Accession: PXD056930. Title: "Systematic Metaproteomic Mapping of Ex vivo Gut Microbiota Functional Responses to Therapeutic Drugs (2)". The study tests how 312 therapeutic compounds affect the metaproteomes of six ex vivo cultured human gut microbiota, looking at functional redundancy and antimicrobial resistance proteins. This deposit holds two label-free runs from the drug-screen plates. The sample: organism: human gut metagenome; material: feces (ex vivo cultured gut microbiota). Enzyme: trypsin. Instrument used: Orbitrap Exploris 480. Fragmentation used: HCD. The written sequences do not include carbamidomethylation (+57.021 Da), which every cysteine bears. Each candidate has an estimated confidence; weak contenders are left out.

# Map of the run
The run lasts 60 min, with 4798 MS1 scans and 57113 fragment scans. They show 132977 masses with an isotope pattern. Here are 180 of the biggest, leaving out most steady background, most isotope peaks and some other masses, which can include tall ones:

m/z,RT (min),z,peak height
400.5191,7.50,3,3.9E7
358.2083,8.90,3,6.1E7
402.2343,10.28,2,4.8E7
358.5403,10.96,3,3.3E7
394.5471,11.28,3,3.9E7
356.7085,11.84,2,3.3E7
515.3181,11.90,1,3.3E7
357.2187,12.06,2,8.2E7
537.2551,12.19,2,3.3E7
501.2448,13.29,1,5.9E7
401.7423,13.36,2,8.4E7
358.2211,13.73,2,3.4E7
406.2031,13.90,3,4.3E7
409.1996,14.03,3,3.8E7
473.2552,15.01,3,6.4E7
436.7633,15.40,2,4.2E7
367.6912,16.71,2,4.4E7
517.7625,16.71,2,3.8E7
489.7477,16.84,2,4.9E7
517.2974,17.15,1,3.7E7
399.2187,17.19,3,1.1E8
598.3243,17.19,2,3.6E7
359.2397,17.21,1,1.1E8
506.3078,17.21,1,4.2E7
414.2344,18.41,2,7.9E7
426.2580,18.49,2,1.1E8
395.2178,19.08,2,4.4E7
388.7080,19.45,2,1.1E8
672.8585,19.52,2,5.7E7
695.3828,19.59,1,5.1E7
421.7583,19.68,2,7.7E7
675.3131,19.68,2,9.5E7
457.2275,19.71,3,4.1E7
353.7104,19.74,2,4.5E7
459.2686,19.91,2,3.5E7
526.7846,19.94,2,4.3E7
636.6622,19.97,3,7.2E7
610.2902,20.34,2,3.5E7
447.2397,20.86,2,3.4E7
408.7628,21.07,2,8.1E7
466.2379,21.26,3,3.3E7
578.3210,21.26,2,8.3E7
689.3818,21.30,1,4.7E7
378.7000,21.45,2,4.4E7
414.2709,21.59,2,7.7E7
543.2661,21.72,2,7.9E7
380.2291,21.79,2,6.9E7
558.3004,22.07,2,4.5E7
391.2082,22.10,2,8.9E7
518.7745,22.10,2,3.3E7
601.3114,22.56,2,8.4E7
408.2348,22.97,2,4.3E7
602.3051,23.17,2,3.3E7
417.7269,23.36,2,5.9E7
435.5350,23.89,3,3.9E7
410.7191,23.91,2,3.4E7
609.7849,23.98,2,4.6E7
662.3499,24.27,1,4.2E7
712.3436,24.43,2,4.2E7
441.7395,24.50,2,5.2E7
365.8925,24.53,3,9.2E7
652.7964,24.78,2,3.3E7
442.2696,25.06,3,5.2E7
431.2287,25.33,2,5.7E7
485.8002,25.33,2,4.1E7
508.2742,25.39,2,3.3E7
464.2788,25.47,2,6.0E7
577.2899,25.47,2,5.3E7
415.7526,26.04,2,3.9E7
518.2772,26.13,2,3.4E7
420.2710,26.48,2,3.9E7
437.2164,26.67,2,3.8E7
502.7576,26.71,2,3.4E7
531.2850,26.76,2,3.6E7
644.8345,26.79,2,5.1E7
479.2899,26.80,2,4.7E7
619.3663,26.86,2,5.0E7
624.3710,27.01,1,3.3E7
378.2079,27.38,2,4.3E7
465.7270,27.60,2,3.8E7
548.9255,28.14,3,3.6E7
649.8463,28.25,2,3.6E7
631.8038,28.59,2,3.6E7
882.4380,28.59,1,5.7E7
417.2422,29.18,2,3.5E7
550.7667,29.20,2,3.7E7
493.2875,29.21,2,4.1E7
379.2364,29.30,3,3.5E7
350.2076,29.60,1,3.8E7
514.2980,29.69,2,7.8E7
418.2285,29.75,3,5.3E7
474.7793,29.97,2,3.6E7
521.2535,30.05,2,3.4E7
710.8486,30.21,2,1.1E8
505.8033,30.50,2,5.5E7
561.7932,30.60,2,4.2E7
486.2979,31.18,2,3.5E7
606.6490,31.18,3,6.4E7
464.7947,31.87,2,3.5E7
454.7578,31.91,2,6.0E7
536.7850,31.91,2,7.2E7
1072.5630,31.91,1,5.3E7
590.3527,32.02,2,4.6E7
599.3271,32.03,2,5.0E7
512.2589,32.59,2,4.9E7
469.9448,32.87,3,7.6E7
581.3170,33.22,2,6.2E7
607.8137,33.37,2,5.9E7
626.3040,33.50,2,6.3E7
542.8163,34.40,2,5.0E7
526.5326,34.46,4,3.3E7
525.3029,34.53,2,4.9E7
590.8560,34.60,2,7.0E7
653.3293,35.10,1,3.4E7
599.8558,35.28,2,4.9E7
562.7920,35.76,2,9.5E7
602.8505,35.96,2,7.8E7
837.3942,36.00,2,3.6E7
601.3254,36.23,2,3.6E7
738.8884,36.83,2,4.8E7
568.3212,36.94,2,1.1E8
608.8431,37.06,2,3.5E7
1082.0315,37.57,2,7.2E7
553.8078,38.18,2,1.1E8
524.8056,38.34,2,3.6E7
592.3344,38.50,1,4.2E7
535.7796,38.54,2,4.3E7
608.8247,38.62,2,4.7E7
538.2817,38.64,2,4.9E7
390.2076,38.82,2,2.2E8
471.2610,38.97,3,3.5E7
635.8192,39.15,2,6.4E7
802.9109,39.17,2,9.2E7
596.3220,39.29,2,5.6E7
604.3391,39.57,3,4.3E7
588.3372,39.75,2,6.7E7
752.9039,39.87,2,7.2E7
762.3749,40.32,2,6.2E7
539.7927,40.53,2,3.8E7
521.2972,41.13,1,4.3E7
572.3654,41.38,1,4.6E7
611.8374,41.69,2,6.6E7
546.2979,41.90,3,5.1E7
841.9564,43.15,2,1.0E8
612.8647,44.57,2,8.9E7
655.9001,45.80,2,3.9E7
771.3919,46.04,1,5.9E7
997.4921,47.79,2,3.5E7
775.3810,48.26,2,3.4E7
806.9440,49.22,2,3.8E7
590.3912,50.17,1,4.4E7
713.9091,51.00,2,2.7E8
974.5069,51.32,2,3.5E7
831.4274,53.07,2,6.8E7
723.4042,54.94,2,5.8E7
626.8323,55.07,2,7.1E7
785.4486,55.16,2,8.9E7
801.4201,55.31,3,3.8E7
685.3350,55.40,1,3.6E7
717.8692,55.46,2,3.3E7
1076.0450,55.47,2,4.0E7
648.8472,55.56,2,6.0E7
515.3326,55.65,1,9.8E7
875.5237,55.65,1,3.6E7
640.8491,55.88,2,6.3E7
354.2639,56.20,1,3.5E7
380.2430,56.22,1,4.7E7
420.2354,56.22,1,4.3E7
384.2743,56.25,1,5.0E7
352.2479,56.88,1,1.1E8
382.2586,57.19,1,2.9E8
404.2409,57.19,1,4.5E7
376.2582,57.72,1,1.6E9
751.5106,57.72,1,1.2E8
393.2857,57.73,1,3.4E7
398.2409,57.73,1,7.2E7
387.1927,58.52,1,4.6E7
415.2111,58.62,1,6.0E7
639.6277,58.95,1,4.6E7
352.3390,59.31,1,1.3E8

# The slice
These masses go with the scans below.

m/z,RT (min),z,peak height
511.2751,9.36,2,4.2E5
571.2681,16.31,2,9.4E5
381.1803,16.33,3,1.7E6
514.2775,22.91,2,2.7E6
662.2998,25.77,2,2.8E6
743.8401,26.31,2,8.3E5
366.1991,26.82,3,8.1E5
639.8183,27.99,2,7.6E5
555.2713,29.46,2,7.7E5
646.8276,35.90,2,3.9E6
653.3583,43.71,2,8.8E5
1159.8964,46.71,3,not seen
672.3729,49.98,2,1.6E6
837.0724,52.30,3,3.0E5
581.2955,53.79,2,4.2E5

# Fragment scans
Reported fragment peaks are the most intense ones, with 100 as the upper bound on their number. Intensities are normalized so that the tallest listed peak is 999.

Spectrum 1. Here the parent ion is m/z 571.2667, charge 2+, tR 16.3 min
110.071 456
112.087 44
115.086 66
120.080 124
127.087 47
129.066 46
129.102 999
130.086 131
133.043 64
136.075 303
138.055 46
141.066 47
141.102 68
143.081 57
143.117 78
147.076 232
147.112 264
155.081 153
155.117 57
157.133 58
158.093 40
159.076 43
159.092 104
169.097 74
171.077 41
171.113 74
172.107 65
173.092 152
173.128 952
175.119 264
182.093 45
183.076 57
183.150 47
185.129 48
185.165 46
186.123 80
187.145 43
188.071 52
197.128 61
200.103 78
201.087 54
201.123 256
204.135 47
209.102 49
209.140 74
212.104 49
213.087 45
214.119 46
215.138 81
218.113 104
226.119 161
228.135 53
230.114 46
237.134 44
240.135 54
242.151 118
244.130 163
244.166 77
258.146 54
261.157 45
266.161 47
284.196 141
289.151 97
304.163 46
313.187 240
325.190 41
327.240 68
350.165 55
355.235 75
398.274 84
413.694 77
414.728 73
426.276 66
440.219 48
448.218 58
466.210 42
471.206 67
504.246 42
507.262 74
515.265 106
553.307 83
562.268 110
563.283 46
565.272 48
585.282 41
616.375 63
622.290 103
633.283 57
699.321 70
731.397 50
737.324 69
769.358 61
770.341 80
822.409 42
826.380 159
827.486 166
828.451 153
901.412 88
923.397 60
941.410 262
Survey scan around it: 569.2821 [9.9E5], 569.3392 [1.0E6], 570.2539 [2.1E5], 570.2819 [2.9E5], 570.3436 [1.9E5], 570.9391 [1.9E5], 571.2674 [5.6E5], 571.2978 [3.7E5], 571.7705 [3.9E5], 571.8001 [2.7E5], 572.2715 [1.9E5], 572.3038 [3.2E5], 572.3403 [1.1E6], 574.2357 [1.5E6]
Candidates: {"TVDGPSHKDW": "medium"}
Assigned peaks:
immonium H	110.071
immonium W	159.092
a2	173.128
b2	201.123
y7++	413.694
y3	448.218
y8++	471.206
internal PSHKD	565.272
y4	585.282
y6	769.358
b8	822.409
y7	826.380
y8-H2O	923.397
y8	941.410

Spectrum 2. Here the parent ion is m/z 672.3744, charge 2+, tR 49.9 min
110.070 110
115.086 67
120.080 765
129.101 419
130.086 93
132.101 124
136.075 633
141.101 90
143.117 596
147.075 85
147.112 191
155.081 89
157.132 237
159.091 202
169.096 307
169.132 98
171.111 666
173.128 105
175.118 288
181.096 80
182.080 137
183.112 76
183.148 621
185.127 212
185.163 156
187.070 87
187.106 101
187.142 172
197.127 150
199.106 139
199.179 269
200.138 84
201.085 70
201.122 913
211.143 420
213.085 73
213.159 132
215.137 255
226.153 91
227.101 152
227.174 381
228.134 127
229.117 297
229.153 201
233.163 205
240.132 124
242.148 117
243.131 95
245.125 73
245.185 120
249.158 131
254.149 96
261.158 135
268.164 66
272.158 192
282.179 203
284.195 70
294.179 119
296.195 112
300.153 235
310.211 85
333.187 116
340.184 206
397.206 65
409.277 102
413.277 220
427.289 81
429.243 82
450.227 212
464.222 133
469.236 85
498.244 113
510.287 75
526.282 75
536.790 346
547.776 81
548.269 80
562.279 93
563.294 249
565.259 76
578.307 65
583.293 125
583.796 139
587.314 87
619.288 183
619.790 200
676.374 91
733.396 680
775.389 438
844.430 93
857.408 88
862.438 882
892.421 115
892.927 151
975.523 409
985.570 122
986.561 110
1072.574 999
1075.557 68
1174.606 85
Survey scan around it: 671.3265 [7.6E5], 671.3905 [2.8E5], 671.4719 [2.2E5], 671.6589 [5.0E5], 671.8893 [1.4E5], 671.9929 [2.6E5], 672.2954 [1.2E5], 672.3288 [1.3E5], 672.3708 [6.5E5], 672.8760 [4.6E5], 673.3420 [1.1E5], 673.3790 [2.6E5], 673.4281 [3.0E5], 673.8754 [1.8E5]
Candidates: {"GLTPLEGLVMGTR": "high"}
Assigned peaks:
a2	143.117
b2	171.111
y1	175.118
b3-H2O	254.149
b3	272.158
internal LEG	300.153
y3	333.187
internal PLE	340.184
internal PLEG	397.206
y4	464.222
internal PLEGL	510.287
y10++	536.790
y5	563.294
y11-H2O++	578.307
y11++	587.314
y6	676.374
y7	733.396
y8-H2O	844.430
y8	862.438
y9	975.523
y10	1072.574

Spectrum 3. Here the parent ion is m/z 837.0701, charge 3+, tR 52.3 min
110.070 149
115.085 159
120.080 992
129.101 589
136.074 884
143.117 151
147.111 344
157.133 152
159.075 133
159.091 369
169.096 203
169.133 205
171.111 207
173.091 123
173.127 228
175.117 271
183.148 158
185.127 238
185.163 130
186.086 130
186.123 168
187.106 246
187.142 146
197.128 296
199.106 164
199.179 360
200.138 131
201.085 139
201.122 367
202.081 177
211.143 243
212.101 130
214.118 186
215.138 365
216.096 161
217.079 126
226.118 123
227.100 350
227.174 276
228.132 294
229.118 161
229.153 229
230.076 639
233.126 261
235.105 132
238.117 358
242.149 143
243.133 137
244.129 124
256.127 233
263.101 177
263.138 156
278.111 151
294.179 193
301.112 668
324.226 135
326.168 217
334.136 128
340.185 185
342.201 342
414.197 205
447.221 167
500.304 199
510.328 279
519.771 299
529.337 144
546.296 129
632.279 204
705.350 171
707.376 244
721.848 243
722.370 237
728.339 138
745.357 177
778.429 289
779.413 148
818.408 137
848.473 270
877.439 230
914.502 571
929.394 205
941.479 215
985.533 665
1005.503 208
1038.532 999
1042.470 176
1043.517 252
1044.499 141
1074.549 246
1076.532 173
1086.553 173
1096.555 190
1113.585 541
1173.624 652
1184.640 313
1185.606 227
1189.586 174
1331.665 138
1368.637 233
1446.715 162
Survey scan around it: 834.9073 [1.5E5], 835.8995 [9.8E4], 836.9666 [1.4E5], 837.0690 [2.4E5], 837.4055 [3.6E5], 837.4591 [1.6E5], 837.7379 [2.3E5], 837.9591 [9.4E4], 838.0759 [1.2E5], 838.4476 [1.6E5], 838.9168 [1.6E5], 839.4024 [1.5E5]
Candidates: {"NDALSDSPELVNSEPYAGGWIFK": "high"}
Assigned peaks:
immonium F	120.080
y1-H2O	129.101
immonium Y	136.074
y1	147.111
immonium W	159.091
internal AGG	186.086
a2	202.081
b2	230.076
y2	294.179
b3	301.112
internal PEL	340.185
internal ELV	342.201
b4	414.197
y9++	519.771
internal PYAGGW	632.279
y6	707.376
y7	778.429
y8	941.479
y9	1038.532
b10	1042.470
y12	1368.637

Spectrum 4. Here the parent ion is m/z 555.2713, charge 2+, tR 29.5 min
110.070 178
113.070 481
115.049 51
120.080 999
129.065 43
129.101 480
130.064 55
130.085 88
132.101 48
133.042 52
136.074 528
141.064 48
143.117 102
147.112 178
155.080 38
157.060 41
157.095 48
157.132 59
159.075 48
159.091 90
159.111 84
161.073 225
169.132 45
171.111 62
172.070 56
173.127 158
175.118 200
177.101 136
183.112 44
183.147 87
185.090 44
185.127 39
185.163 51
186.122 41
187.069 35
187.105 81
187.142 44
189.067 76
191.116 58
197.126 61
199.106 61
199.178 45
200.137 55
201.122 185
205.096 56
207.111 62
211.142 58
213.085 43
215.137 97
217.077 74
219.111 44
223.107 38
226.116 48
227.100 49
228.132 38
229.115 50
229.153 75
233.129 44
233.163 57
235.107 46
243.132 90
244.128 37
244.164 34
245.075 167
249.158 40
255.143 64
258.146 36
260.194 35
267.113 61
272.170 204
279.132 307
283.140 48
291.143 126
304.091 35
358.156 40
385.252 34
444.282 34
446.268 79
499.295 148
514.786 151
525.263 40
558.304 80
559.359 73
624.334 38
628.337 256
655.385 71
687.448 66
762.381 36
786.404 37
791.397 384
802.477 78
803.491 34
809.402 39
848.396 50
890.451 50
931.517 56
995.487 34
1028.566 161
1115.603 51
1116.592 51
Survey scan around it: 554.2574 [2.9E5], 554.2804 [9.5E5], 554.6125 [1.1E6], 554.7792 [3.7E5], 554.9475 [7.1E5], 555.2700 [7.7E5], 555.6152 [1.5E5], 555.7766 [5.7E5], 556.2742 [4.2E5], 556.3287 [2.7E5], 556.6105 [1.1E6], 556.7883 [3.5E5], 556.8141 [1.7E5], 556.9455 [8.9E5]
Candidates: {"GGGFYENIPR": "high"}
Assigned peaks:
b2	115.049
immonium F	120.080
immonium Y	136.074
b3	172.070
y1	175.118
y2-NH3	255.143
y2	272.170
y3	385.252
y4	499.295
y5	628.337
y6	791.397
y8	995.487

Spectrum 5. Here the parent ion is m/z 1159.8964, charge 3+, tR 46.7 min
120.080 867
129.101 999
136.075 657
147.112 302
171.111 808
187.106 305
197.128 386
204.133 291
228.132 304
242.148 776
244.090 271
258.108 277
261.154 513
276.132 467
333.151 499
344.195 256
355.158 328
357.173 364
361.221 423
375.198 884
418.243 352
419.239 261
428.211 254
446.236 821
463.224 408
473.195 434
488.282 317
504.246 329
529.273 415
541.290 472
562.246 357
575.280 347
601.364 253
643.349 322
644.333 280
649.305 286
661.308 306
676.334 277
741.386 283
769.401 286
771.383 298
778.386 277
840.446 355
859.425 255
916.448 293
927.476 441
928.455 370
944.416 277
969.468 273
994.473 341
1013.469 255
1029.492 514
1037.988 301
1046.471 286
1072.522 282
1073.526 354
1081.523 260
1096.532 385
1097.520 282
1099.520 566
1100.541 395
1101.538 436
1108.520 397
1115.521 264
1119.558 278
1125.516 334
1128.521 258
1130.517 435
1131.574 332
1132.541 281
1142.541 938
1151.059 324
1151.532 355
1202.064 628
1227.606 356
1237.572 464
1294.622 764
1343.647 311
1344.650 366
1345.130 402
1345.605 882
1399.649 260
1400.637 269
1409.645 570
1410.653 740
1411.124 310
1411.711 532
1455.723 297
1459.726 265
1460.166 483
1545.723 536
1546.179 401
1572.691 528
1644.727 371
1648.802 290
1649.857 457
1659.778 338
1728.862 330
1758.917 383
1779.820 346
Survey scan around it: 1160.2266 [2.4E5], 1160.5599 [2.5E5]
Candidates: {"IGAFGLTETNAGSDAGGTETTALDKGDYYLLNGGK": "high"}
Assigned peaks:
immonium F	120.080
y1-H2O	129.101
immonium Y	136.075
y1	147.112
b2	171.111
y2-NH3	187.106
y2	204.133
b3	242.148
internal DAG	244.090
y3	261.154
internal GAF	276.132
internal GAFG	333.151
y4	375.198
a5	418.243
b5	446.236
y5	488.282
y6	601.364
y8	927.476
y21++	1072.522
y10-H2O	1081.523
y10	1099.520
b12-NH3	1115.521
b12	1132.541
y24++	1202.064
y25++	1237.572
y27++	1345.130
y28-H2O++	1400.637
y28++	1409.645
y13	1455.723
y29++	1460.166
y16	1728.862

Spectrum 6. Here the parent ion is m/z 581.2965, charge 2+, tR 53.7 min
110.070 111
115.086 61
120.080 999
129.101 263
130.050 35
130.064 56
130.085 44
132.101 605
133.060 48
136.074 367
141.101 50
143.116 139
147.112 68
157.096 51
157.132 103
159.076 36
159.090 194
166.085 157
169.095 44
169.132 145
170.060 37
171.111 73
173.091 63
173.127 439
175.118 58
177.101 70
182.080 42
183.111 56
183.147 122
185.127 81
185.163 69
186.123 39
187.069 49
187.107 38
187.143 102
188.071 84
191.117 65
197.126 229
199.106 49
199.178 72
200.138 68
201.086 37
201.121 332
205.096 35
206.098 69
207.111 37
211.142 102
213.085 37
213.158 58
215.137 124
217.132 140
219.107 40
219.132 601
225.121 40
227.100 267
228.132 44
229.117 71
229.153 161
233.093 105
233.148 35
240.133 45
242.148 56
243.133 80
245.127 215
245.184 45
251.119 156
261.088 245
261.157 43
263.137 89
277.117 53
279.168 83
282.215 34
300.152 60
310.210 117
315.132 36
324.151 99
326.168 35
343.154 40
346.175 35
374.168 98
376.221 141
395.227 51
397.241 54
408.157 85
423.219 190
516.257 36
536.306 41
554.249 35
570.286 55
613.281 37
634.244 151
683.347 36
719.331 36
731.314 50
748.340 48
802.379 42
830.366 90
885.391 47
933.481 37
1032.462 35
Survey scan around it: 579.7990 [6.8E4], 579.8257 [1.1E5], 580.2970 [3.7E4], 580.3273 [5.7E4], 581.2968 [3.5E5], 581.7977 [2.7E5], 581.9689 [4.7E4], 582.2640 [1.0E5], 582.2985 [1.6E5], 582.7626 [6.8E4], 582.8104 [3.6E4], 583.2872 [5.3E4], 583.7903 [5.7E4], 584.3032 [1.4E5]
Candidates: {"MEFPEPVISI": "fairly high", "MEFPEPVISL": "very low"}
These differ only by I and L, which have the same mass.
Assigned peaks (first sequence):
immonium F	120.080
y1	132.101
y2-H2O	201.121
y2	219.132
a2	233.093
b2	261.088
internal PVI	310.210
internal PEP	324.151
internal EPV	326.168
internal EFP	374.168
internal PVIS	397.241
b3	408.157
internal PEPV	423.219
internal PEPVI	536.306
b5	634.244
b7	830.366

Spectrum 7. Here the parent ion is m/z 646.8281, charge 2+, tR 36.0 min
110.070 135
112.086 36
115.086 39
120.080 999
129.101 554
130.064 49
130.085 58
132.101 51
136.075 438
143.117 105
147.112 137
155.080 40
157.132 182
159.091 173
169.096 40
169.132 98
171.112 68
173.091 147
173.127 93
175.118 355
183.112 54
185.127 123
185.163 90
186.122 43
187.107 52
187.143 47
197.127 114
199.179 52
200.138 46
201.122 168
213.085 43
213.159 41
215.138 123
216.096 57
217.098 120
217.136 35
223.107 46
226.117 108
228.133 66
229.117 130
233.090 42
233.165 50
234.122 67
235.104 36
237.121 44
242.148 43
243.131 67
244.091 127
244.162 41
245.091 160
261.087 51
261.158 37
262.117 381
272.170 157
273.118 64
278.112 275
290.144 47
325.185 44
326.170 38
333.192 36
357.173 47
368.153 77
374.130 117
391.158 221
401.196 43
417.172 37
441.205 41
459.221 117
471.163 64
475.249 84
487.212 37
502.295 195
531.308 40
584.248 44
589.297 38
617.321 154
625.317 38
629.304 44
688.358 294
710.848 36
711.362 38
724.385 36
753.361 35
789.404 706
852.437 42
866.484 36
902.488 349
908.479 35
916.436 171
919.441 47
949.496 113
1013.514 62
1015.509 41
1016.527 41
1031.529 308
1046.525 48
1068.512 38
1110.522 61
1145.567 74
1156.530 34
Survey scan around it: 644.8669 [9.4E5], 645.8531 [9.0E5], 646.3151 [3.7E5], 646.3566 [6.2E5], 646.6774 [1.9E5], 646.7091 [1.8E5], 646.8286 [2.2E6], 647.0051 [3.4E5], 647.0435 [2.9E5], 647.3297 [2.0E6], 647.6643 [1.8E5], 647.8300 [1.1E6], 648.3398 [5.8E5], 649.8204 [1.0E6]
Candidates: {"FNELTADLVDR": "high"}
Assigned peaks:
immonium R-NH3	112.086
immonium F	120.080
internal TA-H2O	155.080
internal TA	173.091
y1	175.118
internal LV-CO	185.163
internal LT-CO	187.143
internal LT-H2O	197.127
internal DL-CO	201.122
internal LV	213.159
internal LT	215.138
internal NE-CO	216.096
internal DL	229.117
a2	234.122
internal EL	243.131
internal NE	244.091
b2-NH3	245.091
b2	262.117
y2-NH3	273.118
y2	290.144
internal NEL	357.173
b3-NH3	374.130
b3	391.158
b4-NH3	487.212
y4	502.295
y5	617.321
y6	688.358
y7	789.404
y8	902.488
y9-H2O	1013.514
y9	1031.529
y10	1145.567

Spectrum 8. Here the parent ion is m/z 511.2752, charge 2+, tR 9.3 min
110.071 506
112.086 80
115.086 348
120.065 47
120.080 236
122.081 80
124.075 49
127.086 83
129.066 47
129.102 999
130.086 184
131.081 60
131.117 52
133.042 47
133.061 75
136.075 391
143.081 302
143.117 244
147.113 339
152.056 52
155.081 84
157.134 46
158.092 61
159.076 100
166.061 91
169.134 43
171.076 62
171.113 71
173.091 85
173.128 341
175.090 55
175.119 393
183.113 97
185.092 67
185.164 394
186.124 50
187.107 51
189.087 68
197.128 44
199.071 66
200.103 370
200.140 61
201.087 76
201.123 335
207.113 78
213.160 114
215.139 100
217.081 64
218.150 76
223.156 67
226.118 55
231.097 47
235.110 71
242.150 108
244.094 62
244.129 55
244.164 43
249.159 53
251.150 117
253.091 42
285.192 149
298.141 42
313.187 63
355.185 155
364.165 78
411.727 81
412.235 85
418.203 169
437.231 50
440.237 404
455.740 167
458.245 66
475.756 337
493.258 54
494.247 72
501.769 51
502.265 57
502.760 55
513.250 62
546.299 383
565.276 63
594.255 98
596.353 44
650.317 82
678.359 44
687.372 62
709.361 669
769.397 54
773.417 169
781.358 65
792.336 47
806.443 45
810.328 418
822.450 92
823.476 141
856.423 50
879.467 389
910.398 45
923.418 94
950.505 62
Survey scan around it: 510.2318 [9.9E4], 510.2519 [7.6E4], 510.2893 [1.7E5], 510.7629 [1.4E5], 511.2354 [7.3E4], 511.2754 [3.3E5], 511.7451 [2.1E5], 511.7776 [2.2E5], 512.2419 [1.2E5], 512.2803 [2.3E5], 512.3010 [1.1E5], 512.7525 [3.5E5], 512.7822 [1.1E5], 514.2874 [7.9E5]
Candidates: {"AAGLYKNER": "high"}
Assigned peaks:
immonium R-NH3	112.086
a2	115.086
immonium Y	136.075
b2	143.081
y1-NH3	158.092
y1	175.119
b3	200.103
internal AGL	242.150
a4	285.192
b4	313.187
y5++	355.185
y6++	411.727
y3	418.203
y7++	440.237
y8++	475.756
precursor-H2O++	502.265
precursor-NH3++	502.760
y4	546.299
y5	709.361
y6	822.450
y7	879.467
y8	950.505

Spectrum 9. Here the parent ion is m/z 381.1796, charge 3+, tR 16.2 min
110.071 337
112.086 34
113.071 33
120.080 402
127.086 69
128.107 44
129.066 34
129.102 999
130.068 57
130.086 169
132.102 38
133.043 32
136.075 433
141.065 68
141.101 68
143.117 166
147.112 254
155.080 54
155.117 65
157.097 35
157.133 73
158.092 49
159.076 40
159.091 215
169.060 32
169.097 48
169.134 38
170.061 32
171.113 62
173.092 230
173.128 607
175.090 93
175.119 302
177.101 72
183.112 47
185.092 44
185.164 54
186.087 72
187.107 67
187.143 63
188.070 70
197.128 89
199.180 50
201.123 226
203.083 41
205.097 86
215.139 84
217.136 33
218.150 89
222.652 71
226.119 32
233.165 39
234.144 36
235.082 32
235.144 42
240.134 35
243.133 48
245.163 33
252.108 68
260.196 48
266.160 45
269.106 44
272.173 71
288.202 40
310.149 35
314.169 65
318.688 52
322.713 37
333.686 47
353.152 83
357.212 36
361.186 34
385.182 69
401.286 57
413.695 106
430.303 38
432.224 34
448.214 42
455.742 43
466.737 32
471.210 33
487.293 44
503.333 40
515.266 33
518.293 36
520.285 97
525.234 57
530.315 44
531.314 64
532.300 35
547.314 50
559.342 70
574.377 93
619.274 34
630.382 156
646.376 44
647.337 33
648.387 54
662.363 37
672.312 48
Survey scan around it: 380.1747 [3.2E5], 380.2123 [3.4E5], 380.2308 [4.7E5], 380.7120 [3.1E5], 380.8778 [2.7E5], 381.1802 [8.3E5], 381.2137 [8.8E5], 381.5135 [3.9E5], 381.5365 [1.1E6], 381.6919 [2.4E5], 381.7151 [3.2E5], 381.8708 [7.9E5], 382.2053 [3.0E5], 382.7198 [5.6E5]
Candidates: {"TVDGPSHKDW": "medium"}
Assigned peaks:
immonium H	110.071
immonium W	159.091
a2	173.128
b2-H2O	183.112
b2	201.123
y1	205.097
y6++	385.182
y7++	413.695
y3	448.214
y8++	471.210
y5	672.312

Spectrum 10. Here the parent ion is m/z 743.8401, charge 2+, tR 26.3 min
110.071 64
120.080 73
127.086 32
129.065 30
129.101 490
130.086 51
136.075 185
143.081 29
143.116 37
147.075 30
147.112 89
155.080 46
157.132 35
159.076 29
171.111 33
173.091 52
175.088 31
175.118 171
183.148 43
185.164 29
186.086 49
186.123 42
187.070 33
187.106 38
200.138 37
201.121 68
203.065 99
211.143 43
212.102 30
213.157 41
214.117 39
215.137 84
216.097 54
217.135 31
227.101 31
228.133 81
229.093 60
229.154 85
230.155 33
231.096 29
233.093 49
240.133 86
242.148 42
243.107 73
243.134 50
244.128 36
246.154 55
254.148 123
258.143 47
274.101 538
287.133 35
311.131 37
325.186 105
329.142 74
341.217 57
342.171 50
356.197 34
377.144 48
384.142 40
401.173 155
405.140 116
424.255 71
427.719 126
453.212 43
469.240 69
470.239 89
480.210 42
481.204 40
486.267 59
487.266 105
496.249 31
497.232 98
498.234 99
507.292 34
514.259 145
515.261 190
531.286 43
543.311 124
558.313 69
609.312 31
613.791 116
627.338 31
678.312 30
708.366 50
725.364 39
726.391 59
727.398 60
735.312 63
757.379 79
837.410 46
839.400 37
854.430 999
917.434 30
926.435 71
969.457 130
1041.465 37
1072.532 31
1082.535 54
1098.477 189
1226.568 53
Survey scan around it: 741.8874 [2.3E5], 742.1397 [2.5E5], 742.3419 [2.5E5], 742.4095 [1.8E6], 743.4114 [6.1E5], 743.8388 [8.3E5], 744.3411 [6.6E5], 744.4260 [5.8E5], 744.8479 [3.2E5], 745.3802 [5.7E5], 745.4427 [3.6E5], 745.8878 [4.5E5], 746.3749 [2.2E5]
Candidates: {"MEKGDSMFTAVDR": "fairly high"}
Assigned peaks:
immonium F	120.080
y1	175.118
a2	233.093
y11++	613.791
y12++	678.312
y6	708.366
precursor-NH3++	735.312
y7	839.400
y8	926.435
y9	1041.465
y10	1098.477
y11	1226.568

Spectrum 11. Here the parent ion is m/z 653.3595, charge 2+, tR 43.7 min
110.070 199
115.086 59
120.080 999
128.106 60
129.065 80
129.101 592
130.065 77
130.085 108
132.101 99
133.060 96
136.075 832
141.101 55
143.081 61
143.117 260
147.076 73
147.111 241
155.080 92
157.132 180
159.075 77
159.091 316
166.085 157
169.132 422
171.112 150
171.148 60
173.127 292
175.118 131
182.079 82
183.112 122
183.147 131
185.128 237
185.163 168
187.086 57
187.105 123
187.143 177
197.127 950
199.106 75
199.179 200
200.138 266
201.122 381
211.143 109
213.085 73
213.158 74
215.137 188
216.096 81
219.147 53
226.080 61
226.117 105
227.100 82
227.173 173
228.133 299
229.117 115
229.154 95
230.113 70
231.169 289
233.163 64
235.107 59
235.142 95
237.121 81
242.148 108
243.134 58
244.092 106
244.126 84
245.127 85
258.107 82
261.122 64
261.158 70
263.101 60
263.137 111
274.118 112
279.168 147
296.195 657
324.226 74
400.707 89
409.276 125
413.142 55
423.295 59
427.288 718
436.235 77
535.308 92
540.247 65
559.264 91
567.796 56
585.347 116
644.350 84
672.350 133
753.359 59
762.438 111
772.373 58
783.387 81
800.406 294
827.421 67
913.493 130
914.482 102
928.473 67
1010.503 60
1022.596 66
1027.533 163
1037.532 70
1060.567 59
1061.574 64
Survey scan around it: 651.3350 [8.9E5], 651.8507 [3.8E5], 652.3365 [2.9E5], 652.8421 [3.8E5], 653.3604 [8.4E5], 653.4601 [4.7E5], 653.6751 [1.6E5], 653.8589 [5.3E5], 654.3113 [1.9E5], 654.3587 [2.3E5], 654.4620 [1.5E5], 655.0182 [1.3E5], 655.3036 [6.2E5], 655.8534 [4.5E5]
Candidates: {"VTDKDIQINIF": "fairly high"}
Assigned peaks:
immonium F	120.080
y1	166.085
a2	173.127
b2-H2O	183.112
b2	201.122
y2-H2O	261.158
y2	279.168
b7++	400.707
b5	559.264
precursor-H2O++	644.350
b6	672.350
b7-NH3	783.387
b7	800.406
b8	913.493
b9-NH3	1010.503
b9	1027.533

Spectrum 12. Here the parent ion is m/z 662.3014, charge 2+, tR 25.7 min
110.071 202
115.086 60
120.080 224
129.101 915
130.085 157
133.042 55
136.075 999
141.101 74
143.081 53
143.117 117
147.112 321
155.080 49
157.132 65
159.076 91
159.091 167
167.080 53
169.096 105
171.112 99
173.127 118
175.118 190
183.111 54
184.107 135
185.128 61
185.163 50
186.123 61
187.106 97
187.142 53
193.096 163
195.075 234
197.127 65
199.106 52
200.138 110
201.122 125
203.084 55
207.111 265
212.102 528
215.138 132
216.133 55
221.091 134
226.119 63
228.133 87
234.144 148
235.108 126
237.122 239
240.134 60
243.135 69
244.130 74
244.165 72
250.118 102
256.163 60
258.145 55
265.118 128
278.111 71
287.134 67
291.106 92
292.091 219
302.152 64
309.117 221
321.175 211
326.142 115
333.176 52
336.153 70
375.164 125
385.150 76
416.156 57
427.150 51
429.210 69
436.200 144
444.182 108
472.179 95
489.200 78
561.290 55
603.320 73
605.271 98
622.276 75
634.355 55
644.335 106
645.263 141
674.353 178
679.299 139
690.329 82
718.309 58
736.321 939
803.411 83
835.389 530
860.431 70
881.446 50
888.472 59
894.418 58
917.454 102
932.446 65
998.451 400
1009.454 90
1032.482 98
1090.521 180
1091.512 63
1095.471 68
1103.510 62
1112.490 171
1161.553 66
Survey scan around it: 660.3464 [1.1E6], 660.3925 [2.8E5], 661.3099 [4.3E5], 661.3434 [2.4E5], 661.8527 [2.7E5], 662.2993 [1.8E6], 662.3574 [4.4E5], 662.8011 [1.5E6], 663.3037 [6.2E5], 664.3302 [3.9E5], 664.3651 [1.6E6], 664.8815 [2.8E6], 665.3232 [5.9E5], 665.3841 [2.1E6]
Candidates: {"NPNYVGGWDSSK": "high"}
Assigned peaks:
y1-H2O	129.101
y1-NH3	130.085
immonium Y	136.075
y1	147.112
immonium W	159.091
a2	184.107
b2-NH3	195.075
b2	212.102
y2-H2O	216.133
y2	234.144
internal NY-CO	250.118
internal NY	278.111
b3-NH3	309.117
y3	321.175
b3	326.142
internal PNY	375.164
internal GGWD	416.156
y4	436.200
b4-NH3	472.179
b4	489.200
y11++	605.271
y5	622.276
y6	679.299
y7-H2O	718.309
y7	736.321
y8	835.389
y9	998.451
y10-NH3	1095.471
y10	1112.490

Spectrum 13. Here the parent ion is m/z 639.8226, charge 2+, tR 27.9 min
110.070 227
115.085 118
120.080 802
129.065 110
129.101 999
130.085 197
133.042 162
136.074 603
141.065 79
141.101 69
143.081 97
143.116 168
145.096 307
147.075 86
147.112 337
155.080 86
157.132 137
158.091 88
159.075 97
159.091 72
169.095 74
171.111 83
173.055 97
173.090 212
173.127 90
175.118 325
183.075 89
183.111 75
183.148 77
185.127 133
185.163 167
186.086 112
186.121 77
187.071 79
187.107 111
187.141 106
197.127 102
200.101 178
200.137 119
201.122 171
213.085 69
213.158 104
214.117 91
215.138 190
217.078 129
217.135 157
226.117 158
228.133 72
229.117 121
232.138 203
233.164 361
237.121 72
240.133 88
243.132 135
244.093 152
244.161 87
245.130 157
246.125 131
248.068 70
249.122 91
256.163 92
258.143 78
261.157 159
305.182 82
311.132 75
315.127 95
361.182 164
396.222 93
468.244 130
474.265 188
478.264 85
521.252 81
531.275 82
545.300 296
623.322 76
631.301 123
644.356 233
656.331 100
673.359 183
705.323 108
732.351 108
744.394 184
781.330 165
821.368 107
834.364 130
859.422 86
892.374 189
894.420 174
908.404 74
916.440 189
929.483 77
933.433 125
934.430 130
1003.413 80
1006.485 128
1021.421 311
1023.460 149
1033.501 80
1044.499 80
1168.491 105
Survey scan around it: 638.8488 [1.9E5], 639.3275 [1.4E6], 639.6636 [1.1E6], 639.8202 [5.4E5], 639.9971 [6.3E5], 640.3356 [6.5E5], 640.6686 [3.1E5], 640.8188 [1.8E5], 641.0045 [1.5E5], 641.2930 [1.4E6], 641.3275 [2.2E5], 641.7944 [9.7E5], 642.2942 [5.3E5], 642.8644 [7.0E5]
Candidates: {"AAIEIMEADSTK": "medium"}
Assigned peaks:
a2	115.085
y1-H2O	129.101
y1-NH3	130.085
b2	143.081
y1	147.112
b3	256.163
y5	521.252
precursor-NH3++	631.301
y7	781.330
y8	894.420
y9	1023.460

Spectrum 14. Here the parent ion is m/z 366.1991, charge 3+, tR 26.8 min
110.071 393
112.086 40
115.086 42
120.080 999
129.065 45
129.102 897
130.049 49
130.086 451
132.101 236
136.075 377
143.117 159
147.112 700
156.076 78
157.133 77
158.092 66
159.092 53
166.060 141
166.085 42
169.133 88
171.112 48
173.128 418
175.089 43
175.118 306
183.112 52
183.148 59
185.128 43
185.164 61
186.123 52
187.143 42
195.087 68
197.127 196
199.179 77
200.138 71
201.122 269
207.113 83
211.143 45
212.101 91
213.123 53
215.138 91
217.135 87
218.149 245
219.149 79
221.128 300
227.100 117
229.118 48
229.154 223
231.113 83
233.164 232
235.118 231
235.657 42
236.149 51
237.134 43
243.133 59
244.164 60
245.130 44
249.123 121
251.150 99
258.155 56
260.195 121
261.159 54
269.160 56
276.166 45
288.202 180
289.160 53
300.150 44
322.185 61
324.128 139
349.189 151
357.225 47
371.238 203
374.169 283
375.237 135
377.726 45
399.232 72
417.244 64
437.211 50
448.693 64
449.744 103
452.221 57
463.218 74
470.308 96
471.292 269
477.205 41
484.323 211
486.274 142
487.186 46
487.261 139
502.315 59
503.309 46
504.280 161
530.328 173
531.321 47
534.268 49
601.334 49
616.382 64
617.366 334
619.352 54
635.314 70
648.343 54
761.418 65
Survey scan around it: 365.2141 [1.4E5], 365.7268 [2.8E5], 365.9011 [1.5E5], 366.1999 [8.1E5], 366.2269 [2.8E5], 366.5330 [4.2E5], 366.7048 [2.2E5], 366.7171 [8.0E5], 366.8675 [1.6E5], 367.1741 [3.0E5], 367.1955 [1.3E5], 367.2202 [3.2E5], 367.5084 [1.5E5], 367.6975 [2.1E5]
Candidates: {"TPHLDALMAK": "high"}
Assigned peaks:
immonium H	110.071
y1-H2O	129.102
y1-NH3	130.086
y1	147.112
a2	171.112
y2-H2O	200.138
y2-NH3	201.122
y2	218.149
y3	349.189
y8++	449.744
b6	635.314
y7	761.418

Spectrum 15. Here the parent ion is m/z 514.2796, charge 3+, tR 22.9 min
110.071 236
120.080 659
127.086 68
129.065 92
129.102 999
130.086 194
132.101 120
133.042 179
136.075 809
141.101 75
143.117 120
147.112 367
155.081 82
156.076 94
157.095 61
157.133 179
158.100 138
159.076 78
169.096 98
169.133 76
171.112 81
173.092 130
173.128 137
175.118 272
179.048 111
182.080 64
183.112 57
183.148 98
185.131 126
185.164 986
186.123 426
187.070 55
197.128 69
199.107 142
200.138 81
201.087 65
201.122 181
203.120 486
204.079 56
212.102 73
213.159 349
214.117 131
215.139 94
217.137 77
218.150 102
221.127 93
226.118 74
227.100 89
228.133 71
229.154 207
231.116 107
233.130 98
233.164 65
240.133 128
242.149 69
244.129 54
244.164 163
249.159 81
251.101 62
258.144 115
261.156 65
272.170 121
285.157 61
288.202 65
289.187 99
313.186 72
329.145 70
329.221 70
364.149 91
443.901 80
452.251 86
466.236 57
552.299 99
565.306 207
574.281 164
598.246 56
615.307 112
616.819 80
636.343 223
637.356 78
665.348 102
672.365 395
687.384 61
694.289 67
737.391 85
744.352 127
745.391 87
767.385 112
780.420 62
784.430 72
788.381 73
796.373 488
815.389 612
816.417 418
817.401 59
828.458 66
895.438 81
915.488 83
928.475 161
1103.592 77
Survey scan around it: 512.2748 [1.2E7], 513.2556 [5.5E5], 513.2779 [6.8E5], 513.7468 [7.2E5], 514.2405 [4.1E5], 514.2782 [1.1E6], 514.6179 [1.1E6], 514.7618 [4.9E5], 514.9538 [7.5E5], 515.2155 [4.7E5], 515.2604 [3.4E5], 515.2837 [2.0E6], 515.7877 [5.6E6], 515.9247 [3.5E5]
Candidates: unassigned

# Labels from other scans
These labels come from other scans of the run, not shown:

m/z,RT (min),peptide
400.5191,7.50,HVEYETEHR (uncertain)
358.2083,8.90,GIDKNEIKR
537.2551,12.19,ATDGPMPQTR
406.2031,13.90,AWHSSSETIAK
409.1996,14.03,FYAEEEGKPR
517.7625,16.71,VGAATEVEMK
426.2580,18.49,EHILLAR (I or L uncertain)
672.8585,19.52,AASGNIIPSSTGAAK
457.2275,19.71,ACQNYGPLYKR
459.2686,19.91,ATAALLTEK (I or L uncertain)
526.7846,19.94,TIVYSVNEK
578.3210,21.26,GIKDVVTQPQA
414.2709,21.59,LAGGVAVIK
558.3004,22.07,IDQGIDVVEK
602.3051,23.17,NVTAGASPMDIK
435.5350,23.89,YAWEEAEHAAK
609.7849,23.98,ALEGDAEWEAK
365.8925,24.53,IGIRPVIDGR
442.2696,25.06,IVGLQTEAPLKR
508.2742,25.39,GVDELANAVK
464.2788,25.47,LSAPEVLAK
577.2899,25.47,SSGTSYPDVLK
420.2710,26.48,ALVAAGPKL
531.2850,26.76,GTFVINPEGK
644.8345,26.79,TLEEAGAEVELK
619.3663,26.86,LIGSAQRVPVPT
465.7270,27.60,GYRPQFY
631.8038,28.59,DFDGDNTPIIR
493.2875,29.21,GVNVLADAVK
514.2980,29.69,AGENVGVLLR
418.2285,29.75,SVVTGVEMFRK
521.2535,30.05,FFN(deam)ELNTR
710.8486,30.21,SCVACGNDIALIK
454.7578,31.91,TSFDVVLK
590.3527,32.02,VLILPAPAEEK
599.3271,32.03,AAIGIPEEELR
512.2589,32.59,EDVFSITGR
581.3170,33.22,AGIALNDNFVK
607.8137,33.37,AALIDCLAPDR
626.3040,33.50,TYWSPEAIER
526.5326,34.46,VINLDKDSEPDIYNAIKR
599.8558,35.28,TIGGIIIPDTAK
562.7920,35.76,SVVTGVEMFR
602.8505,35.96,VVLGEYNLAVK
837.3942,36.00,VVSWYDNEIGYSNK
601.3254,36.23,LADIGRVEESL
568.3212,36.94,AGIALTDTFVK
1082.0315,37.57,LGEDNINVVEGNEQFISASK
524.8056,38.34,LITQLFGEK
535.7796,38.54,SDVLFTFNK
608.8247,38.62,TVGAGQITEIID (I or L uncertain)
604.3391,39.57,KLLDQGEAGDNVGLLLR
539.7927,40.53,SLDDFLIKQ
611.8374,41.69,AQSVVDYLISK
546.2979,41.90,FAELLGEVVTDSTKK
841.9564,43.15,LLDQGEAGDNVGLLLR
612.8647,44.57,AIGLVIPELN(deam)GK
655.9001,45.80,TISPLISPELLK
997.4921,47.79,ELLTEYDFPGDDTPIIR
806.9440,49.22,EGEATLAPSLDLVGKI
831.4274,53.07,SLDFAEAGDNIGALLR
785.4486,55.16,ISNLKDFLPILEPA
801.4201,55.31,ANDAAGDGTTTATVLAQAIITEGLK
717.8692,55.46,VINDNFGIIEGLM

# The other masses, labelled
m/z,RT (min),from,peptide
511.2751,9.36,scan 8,AAGLYKNER
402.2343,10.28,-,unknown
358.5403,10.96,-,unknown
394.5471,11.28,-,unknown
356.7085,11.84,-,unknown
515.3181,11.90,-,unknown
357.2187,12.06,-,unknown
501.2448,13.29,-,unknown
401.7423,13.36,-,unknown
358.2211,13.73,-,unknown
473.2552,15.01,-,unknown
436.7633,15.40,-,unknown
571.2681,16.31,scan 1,TVDGPSHKDW (uncertain)
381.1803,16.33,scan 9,TVDGPSHKDW (uncertain)
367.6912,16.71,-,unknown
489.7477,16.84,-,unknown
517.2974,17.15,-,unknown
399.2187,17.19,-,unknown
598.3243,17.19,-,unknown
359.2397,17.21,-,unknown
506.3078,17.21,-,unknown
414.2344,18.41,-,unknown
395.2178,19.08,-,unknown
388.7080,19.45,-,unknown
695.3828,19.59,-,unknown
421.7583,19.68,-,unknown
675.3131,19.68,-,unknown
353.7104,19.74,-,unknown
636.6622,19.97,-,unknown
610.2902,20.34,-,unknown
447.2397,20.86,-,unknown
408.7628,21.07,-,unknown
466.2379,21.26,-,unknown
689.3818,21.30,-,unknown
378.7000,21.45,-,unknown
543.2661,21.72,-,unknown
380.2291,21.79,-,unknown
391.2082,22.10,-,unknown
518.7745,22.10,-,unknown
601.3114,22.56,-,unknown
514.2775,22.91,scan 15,unknown
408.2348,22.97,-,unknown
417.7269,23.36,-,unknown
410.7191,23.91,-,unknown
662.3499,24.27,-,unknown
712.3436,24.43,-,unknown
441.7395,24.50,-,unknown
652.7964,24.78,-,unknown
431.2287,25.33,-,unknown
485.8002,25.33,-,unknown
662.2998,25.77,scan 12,NPNYVGGWDSSK
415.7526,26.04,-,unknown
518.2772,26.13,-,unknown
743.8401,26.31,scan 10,MEKGDSMFTAVDR
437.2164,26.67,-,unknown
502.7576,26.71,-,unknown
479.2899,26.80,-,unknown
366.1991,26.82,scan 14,TPHLDALMAK
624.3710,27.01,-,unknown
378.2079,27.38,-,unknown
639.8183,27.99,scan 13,AAIEIMEADSTK (uncertain)
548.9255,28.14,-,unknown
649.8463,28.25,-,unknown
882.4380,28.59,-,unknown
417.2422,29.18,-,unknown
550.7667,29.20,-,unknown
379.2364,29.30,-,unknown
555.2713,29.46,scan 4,GGGFYENIPR
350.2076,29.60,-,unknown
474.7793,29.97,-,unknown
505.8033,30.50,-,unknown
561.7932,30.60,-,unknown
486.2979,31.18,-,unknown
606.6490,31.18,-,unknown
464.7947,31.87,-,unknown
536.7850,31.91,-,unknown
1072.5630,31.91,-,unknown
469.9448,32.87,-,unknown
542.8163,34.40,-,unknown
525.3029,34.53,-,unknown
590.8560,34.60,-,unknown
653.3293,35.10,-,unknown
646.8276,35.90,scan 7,FNELTADLVDR
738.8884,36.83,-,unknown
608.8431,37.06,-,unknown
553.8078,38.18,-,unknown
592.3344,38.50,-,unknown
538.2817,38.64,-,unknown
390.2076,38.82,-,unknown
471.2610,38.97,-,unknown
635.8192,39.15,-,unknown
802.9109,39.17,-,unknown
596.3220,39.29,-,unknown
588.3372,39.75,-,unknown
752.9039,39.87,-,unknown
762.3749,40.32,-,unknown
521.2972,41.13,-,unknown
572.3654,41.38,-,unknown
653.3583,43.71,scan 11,VTDKDIQINIF
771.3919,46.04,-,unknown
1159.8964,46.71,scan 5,IGAFGLTETNAGSDAGGTETTALDKGDYYLLNGGK
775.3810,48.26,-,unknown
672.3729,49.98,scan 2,GLTPLEGLVMGTR
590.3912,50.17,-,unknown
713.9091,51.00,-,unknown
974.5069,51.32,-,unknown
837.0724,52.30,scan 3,NDALSDSPELVNSEPYAGGWIFK
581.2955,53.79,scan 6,MEFPEPVISI
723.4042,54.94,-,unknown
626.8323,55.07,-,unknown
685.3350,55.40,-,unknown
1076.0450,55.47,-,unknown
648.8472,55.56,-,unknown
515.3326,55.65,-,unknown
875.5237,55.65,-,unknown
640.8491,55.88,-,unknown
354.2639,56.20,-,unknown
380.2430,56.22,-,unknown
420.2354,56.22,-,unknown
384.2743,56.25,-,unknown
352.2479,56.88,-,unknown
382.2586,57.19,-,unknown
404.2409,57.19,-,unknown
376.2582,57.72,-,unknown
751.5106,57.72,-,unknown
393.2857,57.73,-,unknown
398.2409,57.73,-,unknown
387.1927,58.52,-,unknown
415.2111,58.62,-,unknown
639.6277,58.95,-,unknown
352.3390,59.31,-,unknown